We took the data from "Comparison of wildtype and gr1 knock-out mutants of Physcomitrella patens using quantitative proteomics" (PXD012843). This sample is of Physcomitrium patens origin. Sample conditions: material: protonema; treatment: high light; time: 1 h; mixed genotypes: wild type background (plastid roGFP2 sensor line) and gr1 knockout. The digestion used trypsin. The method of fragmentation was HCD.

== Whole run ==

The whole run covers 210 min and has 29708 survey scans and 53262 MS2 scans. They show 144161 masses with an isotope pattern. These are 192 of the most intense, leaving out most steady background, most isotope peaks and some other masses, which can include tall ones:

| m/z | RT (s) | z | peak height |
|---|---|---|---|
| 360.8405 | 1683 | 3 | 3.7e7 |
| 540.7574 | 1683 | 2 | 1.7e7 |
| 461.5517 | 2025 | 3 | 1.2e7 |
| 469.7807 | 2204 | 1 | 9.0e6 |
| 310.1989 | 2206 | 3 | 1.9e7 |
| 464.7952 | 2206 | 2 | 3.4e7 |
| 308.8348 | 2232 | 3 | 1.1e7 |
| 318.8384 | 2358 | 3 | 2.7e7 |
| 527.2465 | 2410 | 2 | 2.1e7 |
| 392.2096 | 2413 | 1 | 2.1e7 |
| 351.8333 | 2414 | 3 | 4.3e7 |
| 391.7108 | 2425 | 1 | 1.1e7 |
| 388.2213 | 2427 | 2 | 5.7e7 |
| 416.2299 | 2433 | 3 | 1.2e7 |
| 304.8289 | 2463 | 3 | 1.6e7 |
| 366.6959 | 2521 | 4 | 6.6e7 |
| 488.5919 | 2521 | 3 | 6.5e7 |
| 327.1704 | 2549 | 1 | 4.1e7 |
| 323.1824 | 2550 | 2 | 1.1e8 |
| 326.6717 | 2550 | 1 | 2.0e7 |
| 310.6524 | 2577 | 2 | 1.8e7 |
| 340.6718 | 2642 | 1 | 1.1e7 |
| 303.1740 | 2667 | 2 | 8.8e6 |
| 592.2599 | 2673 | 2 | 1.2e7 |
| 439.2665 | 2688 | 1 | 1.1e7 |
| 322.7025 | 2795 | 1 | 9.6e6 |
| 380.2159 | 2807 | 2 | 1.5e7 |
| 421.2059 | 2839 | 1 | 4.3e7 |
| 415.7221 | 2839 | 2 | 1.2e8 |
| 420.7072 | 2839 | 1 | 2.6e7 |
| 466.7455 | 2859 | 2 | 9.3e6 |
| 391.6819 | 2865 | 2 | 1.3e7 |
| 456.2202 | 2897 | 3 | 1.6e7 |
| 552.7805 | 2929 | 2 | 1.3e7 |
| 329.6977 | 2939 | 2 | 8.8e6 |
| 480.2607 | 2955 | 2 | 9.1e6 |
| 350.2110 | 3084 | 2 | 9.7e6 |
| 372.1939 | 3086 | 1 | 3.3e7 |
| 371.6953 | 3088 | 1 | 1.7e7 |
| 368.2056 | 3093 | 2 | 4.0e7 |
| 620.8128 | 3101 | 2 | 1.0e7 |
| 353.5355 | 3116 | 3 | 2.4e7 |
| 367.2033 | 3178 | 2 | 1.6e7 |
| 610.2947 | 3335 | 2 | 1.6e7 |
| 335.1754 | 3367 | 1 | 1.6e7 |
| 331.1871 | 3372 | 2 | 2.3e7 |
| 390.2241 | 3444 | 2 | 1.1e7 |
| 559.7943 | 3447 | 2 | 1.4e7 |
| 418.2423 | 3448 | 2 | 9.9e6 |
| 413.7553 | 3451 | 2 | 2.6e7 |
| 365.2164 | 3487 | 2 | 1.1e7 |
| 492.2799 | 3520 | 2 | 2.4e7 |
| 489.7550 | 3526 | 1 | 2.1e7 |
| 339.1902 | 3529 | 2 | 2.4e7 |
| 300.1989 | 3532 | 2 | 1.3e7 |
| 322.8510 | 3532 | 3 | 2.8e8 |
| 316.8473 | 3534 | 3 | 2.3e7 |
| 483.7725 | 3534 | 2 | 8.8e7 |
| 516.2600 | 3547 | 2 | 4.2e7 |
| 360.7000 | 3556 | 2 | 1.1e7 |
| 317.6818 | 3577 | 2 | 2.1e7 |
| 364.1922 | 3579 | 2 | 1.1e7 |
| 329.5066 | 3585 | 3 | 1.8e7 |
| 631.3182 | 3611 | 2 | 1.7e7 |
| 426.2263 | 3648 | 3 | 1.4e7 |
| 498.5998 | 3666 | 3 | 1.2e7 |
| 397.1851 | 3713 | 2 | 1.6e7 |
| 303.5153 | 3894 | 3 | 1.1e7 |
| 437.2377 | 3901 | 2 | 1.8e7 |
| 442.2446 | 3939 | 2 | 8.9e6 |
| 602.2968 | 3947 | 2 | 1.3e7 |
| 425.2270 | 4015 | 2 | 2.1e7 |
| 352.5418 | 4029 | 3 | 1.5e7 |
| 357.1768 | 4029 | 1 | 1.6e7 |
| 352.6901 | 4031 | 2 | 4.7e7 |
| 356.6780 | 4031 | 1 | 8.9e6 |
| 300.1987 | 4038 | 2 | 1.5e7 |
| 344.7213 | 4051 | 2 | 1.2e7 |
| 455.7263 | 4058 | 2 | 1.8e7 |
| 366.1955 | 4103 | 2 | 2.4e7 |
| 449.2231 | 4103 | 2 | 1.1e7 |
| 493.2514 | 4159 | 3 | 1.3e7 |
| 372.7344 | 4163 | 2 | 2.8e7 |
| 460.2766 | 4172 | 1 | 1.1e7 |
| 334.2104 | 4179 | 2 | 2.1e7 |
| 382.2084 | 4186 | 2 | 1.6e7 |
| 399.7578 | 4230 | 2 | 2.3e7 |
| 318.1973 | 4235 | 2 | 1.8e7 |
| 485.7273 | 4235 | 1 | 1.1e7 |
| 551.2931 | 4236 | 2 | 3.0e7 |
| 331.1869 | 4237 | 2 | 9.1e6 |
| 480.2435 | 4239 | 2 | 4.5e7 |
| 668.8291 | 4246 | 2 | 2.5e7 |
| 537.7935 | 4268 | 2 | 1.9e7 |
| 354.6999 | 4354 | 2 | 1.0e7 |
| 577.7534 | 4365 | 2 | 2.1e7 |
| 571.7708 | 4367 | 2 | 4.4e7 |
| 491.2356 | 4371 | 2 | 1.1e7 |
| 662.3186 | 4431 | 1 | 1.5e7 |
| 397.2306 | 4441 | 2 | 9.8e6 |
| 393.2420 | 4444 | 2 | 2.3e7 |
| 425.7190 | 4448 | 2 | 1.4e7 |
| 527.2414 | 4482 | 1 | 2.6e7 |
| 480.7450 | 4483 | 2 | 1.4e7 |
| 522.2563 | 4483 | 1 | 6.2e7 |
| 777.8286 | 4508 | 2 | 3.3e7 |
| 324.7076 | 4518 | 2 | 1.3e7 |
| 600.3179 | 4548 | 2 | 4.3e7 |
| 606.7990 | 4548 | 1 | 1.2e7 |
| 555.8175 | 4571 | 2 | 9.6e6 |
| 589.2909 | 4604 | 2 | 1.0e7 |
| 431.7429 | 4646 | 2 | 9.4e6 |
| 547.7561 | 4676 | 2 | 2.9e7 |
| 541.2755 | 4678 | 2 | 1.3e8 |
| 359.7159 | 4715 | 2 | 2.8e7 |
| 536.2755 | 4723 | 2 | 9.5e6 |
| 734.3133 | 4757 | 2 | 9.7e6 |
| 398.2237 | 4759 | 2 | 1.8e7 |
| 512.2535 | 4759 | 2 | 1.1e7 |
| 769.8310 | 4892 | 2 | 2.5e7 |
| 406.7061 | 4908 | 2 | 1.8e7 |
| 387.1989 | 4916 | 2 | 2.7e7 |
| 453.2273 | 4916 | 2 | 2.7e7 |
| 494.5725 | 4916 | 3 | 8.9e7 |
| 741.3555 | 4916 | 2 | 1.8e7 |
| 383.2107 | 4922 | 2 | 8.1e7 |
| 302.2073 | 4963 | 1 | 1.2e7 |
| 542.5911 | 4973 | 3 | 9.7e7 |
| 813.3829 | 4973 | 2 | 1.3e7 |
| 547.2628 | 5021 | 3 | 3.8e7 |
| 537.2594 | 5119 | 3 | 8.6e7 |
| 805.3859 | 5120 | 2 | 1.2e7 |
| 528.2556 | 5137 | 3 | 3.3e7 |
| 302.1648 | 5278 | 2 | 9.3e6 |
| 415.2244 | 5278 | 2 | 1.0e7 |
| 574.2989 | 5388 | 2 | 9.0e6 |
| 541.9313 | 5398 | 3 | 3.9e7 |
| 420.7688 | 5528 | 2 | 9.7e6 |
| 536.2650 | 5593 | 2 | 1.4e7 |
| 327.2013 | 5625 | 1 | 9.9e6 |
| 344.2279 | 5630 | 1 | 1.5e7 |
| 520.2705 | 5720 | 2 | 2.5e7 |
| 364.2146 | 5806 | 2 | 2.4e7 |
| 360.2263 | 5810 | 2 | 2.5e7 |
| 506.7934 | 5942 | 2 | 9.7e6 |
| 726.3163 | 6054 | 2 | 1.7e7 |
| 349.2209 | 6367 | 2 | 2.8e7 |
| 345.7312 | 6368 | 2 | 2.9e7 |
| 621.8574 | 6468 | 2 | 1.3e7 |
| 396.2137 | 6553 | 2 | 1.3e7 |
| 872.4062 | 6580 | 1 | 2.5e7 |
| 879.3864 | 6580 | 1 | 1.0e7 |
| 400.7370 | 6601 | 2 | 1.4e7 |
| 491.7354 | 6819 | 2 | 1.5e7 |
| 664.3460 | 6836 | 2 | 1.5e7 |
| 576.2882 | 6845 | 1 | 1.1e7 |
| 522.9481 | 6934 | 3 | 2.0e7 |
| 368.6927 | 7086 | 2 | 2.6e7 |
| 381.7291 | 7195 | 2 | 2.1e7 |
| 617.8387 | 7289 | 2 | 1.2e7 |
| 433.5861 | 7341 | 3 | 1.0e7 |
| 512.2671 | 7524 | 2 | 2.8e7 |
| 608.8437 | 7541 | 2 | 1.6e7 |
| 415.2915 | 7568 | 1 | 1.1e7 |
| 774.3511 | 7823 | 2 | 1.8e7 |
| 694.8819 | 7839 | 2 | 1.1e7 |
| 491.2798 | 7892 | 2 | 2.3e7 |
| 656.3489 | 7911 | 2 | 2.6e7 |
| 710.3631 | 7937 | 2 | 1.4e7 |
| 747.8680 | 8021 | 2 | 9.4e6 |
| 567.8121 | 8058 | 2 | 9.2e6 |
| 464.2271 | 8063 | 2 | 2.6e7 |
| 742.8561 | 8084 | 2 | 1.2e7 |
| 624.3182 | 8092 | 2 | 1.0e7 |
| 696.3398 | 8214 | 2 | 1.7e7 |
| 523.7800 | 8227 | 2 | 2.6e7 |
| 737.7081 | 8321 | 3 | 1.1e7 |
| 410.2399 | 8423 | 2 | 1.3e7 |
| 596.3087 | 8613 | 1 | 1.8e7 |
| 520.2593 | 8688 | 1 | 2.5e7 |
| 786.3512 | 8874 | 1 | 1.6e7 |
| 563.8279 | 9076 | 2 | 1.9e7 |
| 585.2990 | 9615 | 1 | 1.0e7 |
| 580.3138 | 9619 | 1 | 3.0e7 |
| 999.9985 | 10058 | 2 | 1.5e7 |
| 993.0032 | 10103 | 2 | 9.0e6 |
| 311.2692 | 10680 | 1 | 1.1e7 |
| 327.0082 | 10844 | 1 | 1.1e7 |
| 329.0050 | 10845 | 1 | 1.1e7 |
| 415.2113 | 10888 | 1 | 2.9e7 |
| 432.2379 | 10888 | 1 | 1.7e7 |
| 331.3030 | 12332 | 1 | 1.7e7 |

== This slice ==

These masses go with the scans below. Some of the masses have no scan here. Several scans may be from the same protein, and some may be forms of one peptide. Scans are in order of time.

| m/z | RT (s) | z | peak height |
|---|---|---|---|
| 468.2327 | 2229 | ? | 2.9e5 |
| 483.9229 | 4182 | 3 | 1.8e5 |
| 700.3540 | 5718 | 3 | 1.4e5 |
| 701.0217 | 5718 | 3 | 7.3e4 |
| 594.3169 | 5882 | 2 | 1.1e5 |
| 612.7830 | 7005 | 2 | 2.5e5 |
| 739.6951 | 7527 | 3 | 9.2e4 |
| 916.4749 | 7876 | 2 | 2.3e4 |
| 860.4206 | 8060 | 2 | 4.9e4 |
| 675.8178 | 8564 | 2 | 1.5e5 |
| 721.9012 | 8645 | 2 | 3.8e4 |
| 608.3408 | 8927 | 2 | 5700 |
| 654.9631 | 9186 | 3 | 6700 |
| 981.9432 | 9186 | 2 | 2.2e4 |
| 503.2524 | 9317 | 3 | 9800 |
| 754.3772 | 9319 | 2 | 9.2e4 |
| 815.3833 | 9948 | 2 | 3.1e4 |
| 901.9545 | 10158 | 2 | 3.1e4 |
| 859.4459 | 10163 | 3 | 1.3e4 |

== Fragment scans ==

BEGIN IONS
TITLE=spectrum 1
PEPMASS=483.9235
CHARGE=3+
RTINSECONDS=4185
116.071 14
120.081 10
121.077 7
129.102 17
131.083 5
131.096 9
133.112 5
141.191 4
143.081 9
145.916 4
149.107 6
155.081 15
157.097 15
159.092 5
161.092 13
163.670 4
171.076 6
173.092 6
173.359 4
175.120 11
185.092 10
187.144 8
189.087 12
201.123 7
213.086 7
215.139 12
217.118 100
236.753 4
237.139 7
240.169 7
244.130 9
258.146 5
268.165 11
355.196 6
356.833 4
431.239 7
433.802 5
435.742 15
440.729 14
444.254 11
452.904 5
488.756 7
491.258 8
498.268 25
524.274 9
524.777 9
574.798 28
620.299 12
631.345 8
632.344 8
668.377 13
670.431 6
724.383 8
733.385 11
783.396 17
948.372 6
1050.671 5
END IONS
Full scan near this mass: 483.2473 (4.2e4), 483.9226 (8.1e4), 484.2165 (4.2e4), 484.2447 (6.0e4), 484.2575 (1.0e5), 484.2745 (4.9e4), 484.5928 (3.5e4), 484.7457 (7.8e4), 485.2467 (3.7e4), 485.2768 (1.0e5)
Peak annotations: 175.120 (y(1) +R), 491.258 (y(5)), 620.299 (y(6) +E), 733.385 (y(7) +L), 431.239 (y(8)++ +K), 488.756 (y(9)++ +D), 524.274 (y(10)++ +A), 574.798 (y(11)++ +T), 631.345 (y(12)++ +L), 189.087 (b(2) +ST), 171.076 (b(2)-H2O), 161.092 (a(2)), 524.777 (y(10)++ iso1)
Ranked matches:
#1 STLTADKLESTAGR (prob. 0.99)
Source protein: 60S ribosomal protein L27 (LOC112275679, A9TVF9)

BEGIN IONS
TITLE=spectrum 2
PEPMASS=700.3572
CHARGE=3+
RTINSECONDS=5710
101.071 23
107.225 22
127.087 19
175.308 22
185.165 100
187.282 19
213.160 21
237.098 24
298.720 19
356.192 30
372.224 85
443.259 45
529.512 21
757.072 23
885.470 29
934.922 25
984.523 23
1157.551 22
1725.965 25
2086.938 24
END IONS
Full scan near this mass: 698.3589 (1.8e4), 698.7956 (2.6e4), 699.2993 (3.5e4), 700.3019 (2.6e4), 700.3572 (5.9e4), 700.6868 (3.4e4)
Peak annotations: 372.224 (y(3) +PQK), 443.259 (y(4) +A), 885.470 (y(8)), 984.523 (y(9) +V), 213.160 (b(2) +VI), 185.165 (a(2)), 101.071 (immonium Q)
Ranked matches:
#1 VIEEEKEEEVDVEVAPQK (prob. 0.90)
Source protein: Alpha-1,4 glucan phosphorylase (LOC112283656, A0A2K1KH00)

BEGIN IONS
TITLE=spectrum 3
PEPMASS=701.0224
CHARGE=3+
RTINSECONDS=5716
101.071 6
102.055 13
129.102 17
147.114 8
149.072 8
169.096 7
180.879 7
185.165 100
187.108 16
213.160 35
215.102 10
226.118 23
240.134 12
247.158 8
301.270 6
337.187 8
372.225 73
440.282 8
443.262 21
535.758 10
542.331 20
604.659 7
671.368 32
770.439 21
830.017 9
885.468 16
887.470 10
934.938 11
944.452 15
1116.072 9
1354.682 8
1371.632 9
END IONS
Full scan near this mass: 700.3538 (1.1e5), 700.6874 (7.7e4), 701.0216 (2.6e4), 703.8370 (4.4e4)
Peak annotations: 147.114 (y(1) +K), 372.225 (y(3) +PQ), 443.262 (y(4) +A), 542.331 (y(5) +V), 671.368 (y(6) +E), 770.439 (y(7) +V), 885.468 (y(8) +D), 213.160 (b(2) +VI), 129.102 (y(1)-H2O), 934.938 (y(16)-H2O++), 185.165 (a(2)), 169.096 (int AP), 187.108 (int VD-CO), 215.102 (int VD), 226.118 (int PQ), 101.071 (immonium Q), 102.055 (immonium E)
Ranked matches:
#1 VIEEEKEEEVDVEVAPQK at M+2 (prob. 0.90)
Source protein: Alpha-1,4 glucan phosphorylase (LOC112283656, A0A2K1KH00)

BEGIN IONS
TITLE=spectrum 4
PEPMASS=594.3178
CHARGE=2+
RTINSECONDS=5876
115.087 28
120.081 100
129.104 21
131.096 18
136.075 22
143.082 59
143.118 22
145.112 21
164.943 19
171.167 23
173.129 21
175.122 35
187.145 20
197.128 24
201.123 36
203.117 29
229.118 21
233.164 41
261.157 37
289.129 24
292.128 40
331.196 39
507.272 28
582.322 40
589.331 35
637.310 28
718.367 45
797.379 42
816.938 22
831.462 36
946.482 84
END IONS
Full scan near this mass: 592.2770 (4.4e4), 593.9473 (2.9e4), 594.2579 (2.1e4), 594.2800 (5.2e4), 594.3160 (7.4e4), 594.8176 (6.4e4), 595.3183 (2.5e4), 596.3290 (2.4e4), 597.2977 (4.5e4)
Peak annotations: 261.157 (y(3) +GGK), 589.331 (y(7)), 718.367 (y(8) +E), 831.462 (y(9) +L), 946.482 (y(10) +D), 143.082 (b(2) +AA), 129.104 (y(1)-H2O), 115.087 (a(2))
Ranked matches:
#1 AAVDLEASGIGGK (prob. 0.99)
Source protein: Vacuolar membrane protease (LOC112292449, A0A2K1JD72)

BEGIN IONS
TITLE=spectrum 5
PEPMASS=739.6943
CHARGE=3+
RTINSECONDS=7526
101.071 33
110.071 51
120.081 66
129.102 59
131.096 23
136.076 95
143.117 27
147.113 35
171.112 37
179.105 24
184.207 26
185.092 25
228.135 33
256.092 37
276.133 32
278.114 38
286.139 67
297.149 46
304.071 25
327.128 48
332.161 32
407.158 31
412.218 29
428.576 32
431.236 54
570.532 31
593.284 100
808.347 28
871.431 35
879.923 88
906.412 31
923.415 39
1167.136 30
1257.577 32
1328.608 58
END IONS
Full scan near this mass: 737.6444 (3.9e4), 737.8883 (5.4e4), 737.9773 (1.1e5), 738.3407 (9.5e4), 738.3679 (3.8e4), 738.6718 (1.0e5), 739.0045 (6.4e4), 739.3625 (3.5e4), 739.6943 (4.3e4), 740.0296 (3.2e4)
Peak annotations: 147.113 (y(1) +K), 431.236 (y(3) +FH), 1257.577 (y(11)), 1328.608 (y(12) +A), 879.923 (y(16)++), 171.112 (b(2) +LG), 286.139 (b(3) +D), 129.102 (y(1)-H2O), 143.117 (a(2)), 332.161 (int PSF), 110.071 (immonium H), 120.081 (immonium F)
Ranked matches:
#1 LGDTAPSFVADSTHGTIDFHK at M+1 (prob. 0.90)
Source protein: Peroxiredoxin (LOC112287677, A9RWK3)

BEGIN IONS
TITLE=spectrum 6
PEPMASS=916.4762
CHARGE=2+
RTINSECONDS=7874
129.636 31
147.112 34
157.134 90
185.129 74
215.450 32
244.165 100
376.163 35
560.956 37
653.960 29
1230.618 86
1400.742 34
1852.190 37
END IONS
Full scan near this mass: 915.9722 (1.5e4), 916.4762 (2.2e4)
Peak annotations: 147.112 (y(1) +K), 244.165 (y(2) +P), 1230.618 (y(11)), 185.129 (b(2) +AI), 157.134 (a(2))
Ranked matches:
#1 AIETSVSENAETEILPK at M+1 (prob. 0.90)
Source protein: Alpha-1,4 glucan phosphorylase (LOC112283656, A0A2K1KH00)

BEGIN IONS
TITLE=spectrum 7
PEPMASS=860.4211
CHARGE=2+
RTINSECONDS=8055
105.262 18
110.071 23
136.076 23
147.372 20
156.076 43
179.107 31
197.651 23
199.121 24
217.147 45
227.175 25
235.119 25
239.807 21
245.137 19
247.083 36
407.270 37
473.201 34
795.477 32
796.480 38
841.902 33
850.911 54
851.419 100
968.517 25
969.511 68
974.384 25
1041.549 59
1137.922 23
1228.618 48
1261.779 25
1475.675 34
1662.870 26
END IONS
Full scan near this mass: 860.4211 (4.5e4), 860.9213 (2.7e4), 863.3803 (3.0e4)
Peak annotations: no ion series assigned
Ranked matches: no peptide assigned

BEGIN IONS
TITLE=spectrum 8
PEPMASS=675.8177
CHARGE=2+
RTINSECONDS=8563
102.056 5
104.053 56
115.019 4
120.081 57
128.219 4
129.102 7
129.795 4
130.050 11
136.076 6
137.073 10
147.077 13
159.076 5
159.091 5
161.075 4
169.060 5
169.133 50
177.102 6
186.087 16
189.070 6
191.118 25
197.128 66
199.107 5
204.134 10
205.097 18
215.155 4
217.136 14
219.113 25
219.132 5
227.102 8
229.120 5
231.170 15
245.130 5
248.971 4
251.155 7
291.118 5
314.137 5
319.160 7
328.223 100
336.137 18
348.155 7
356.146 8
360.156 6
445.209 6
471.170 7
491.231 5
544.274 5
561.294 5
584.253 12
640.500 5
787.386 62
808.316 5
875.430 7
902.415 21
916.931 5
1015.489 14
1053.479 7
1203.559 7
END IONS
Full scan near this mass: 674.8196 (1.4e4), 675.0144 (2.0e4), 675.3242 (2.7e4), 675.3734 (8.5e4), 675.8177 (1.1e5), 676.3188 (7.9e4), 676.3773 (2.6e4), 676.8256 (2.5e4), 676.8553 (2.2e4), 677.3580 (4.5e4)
Peak annotations: 204.134 (y(2) +GK), 319.160 (y(3) +D), 561.294 (y(5) +EI), 787.386 (y(7) +PE), 902.415 (y(8) +D), 1015.489 (y(9) +L), 1203.559 (y(11) +GM), 205.097 (b(2) +FG), 336.137 (b(3) +M), 129.102 (y(1)-H2O), 177.102 (a(2)), 356.146 (int PEE), 471.170 (int DPEE), 584.253 (int PEEID), 102.056 (immonium E), 104.053 (immonium M), 120.081 (immonium F)
Ranked matches:
#1 FGMLDPEEIDGK (prob. 0.99)
Source protein: Peroxiredoxin (LOC112287677, A9RWK3)

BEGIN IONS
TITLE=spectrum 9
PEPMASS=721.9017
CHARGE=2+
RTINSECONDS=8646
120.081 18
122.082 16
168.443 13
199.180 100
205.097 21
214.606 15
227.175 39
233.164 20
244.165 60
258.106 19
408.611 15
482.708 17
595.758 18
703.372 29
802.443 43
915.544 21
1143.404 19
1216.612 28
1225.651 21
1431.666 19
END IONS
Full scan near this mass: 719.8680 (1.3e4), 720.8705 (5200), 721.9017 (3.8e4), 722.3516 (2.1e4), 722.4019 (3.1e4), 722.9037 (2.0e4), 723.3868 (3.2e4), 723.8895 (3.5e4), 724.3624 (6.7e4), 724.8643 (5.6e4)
Peak annotations: 244.165 (y(2) +PK), 703.372 (y(7)), 802.443 (y(8) +V), 915.544 (y(9) +I), 1216.612 (y(12) +EDG), 227.175 (b(2) +LI), 199.180 (a(2))
Ranked matches:
#1 LIEDGIVTGGMIPK (prob. 0.90)
Source protein: acetylglutamate kinase (PpNAGK, A0JC02)

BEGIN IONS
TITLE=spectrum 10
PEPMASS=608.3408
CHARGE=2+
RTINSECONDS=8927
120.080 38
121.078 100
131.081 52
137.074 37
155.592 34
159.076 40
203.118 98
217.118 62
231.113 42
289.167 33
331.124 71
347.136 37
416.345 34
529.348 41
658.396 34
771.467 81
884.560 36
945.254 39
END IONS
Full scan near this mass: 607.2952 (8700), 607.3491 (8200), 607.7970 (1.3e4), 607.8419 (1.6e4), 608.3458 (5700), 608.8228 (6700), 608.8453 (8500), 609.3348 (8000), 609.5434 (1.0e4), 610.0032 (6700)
Peak annotations: 529.348 (y(5)), 658.396 (y(6) +E), 771.467 (y(7) +L), 884.560 (y(8) +I), 159.076 (b(2) +SA), 331.124 (b(4) +GD), 131.081 (a(2))
Ranked matches:
#1 SAGDILEAGLLR at M+1 (prob. 0.90)
Source protein: PA domain-containing protein (LOC112292684, A0A2K1JBM2)

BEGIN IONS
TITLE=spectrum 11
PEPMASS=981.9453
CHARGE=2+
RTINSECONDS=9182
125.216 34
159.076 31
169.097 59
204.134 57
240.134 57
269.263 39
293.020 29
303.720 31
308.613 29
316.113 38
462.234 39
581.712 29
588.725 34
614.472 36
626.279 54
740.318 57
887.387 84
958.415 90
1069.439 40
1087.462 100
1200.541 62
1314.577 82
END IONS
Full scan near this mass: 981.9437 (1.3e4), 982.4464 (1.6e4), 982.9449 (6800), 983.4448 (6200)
Peak annotations: 204.134 (y(2) +GK), 626.279 (y(6)), 740.318 (y(7) +N), 887.387 (y(8) +F), 958.415 (y(9) +A), 1087.462 (y(10) +E), 1200.541 (y(11) +L), 1314.577 (y(12) +N), 1069.439 (y(10)-H2O), 169.097 (b(2)-H2O), 240.134 (b(3)-H2O), 159.076 (int SA), 316.113 (int AED)
Ranked matches:
#1 VSAEDFNLEAFNSGDYGK (prob. 0.90)
Source protein: Alpha-1,4 glucan phosphorylase (LOC112283656, A0A2K1KH00)

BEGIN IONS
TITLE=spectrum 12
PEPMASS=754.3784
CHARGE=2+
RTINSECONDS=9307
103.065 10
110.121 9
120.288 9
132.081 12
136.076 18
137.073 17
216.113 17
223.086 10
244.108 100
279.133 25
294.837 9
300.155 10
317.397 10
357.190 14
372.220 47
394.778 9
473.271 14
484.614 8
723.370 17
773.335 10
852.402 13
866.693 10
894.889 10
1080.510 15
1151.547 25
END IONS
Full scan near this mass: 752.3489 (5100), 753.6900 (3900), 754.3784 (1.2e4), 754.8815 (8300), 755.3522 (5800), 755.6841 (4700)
Peak annotations: 372.220 (y(4)), 473.271 (y(5) +T), 723.370 (y(7) +SY), 852.402 (y(8) +E), 1080.510 (y(10) +DI), 1151.547 (y(11) +A), 244.108 (b(2) +GW), 357.190 (b(3) +I), 216.113 (a(2)), 300.155 (int IAD), 136.076 (immonium Y)
Ranked matches:
#1 GWIADIESYTPGAK (prob. 0.99)
Source protein: Peroxiredoxin (LOC112287677, A9RWK3)

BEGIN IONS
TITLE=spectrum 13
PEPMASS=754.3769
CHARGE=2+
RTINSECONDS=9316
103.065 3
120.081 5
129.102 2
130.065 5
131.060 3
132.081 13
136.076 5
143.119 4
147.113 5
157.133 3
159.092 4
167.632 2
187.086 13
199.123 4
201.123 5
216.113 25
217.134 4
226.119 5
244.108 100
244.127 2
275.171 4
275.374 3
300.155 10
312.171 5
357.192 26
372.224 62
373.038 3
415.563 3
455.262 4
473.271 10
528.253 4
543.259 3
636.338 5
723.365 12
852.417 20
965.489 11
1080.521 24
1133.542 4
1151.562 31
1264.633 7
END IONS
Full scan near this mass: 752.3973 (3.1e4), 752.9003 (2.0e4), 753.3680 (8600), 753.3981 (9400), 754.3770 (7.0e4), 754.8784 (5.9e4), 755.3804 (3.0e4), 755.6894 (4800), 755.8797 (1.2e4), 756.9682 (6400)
The same precursor as scan 12 and at about the same time. Recurring here: scan 12's b(2), b(3), y(4), y(5), y(7), y(8), y(10) and y(11).
Peak annotations: 147.113 (y(1) +K), 275.171 (y(3) +GA), 372.224 (y(4) +P), 473.271 (y(5) +T), 636.338 (y(6) +Y), 723.365 (y(7) +S), 852.417 (y(8) +E), 965.489 (y(9) +I), 1080.521 (y(10) +D), 1151.562 (y(11) +A), 1264.633 (y(12) +I), 244.108 (b(2) +GW), 357.192 (b(3) +I), 543.259 (b(5) +AD), 129.102 (y(1)-H2O), 201.123 (y(2)-NH3), 455.262 (y(5)-H2O), 1133.542 (y(11)-H2O), 216.113 (a(2)), 226.119 (int PGA), 300.155 (int IAD), 136.076 (immonium Y), 159.092 (immonium W)
Ranked matches:
#1 GWIADIESYTPGAK (prob. 0.99)
Source protein: Peroxiredoxin (LOC112287677, A9RWK3)

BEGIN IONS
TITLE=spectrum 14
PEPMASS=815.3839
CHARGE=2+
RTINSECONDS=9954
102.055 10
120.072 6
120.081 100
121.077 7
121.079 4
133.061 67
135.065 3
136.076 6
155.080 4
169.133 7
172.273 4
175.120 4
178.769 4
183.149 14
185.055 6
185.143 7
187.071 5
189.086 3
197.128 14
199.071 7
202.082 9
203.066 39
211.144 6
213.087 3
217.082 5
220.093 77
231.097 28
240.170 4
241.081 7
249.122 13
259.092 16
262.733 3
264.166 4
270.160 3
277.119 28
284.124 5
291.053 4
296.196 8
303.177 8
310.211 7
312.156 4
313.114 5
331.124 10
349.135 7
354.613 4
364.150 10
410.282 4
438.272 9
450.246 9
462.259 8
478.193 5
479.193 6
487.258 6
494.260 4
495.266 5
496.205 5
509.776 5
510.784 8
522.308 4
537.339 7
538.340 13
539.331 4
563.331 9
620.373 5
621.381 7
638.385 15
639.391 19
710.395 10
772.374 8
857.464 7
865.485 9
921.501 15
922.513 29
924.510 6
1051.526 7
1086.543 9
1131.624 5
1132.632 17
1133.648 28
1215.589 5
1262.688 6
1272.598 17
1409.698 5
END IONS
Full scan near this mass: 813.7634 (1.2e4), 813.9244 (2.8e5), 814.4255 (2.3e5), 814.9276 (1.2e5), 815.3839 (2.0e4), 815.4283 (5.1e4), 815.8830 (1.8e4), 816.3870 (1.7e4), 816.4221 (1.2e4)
Peak annotations: 175.120 (y(1) +R), 303.177 (y(3) +GA), 450.246 (y(4) +F), 563.331 (y(5) +L), 710.395 (y(6) +F), 857.464 (y(7) +F), 1086.543 (y(9) +DN), 1215.589 (y(10) +E), 1272.598 (y(11) +G), 259.092 (b(2) +EE), 241.081 (b(2)-H2O), 102.055 (a(1)), 231.097 (a(2)), 120.081 (immonium F)
Ranked matches:
#1 EEVGEDNFFLFGAR (prob. 0.99)
Source protein: Alpha-1,4 glucan phosphorylase (LOC112283656, A0A2K1KH00)

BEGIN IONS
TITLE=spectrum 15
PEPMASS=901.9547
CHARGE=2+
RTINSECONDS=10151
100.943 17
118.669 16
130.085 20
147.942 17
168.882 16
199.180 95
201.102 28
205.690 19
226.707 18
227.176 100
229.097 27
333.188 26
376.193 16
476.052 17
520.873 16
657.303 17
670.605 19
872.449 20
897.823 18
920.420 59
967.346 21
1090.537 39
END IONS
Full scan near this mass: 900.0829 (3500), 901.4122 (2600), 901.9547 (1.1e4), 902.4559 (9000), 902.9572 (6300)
Peak annotations: 333.188 (y(2) +WK), 920.420 (y(7)), 1090.537 (y(9) +GL), 227.176 (b(2) +IL), 130.085 (y(1)-NH3), 199.180 (a(2))
Ranked matches:
#1 ILIDEEGLSWDQAWK (prob. 0.90)
Source protein: Alpha-1,4 glucan phosphorylase (LOC112283656, A0A2K1KH00)

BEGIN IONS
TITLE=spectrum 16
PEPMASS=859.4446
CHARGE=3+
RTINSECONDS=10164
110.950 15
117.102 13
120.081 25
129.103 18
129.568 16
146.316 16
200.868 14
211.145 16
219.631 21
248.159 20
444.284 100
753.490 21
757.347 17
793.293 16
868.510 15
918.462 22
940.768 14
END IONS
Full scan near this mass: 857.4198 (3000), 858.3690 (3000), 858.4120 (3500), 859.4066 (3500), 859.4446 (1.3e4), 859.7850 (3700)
Peak annotations: 248.159 (y(2) +TK), 444.284 (y(4) +PV), 753.490 (y(7) +PLV), 868.510 (y(8) +D), 918.462 (b(8)), 129.103 (y(1)-H2O), 211.145 (int PL), 120.081 (immonium F)
Ranked matches:
#1 ISEFQLEALTDSSSAQDPLVPVTK at M+1 (prob. 0.60)
#2 anything else (prob. 0.40)
Source protein: Vacuolar membrane protease (LOC112292449, A0A2K1JD72), if the peptide is right

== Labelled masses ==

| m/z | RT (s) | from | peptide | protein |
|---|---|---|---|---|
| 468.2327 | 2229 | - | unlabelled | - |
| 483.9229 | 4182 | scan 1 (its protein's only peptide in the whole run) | STLTADKLESTAGR | 60S ribosomal protein L27 (A9TVF9) (rests on one peptide) |
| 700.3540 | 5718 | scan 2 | VIEEEKEEEVDVEVAPQK | Alpha-1,4 glucan phosphorylase (A0A2K1KH00) |
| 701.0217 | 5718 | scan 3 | VIEEEKEEEVDVEVAPQK at M+2 | Alpha-1,4 glucan phosphorylase (A0A2K1KH00) |
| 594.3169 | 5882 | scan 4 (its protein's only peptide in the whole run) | AAVDLEASGIGGK | Vacuolar membrane protease (A0A2K1JD72) (rests on one peptide) |
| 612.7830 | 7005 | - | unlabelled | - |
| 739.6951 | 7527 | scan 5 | LGDTAPSFVADSTHGTIDFHK at M+1 | Peroxiredoxin (A9RWK3) |
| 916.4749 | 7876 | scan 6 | AIETSVSENAETEILPK at M+1 | Alpha-1,4 glucan phosphorylase (A0A2K1KH00) |
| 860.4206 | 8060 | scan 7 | unlabelled | - |
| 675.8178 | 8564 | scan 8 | FGMLDPEEIDGK | Peroxiredoxin (A9RWK3) |
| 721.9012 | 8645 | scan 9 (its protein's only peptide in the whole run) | LIEDGIVTGGMIPK | PpNAGK (rests on one peptide) |
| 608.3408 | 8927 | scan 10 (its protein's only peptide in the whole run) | SAGDILEAGLLR at M+1 | PA domain-containing protein (A0A2K1JBM2) (rests on one peptide) |
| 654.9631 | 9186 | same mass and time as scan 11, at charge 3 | VSAEDFNLEAFNSGDYGK | Alpha-1,4 glucan phosphorylase (A0A2K1KH00) |
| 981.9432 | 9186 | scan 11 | VSAEDFNLEAFNSGDYGK | Alpha-1,4 glucan phosphorylase (A0A2K1KH00) |
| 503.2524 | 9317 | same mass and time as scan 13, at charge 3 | GWIADIESYTPGAK | Peroxiredoxin (A9RWK3) |
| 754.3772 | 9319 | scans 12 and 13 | GWIADIESYTPGAK | Peroxiredoxin (A9RWK3) |
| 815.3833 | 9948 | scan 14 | EEVGEDNFFLFGAR | Alpha-1,4 glucan phosphorylase (A0A2K1KH00) |
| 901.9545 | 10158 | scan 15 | ILIDEEGLSWDQAWK | Alpha-1,4 glucan phosphorylase (A0A2K1KH00) |
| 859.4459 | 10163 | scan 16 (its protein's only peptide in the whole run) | ISEFQLEALTDSSSAQDPLVPVTK at M+1 (uncertain) | Vacuolar membrane protease (A0A2K1JD72), if the peptide is right (rests on one peptide) |

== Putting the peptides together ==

- Scans 2, 3, 6, 11, 14 and 15: 5 peptides of Alpha-1,4 glucan phosphorylase (LOC112283656, A0A2K1KH00). These scans cover residues 68-84, 317-334, 417-431, 565-582 and 854-867 of its 987 residues.
- Scans 5, 8, 12 and 13: 3 peptides of Peroxiredoxin (LOC112287677, A9RWK3). These scans cover residues 5-25, 79-92 and 109-120 of its 222 residues.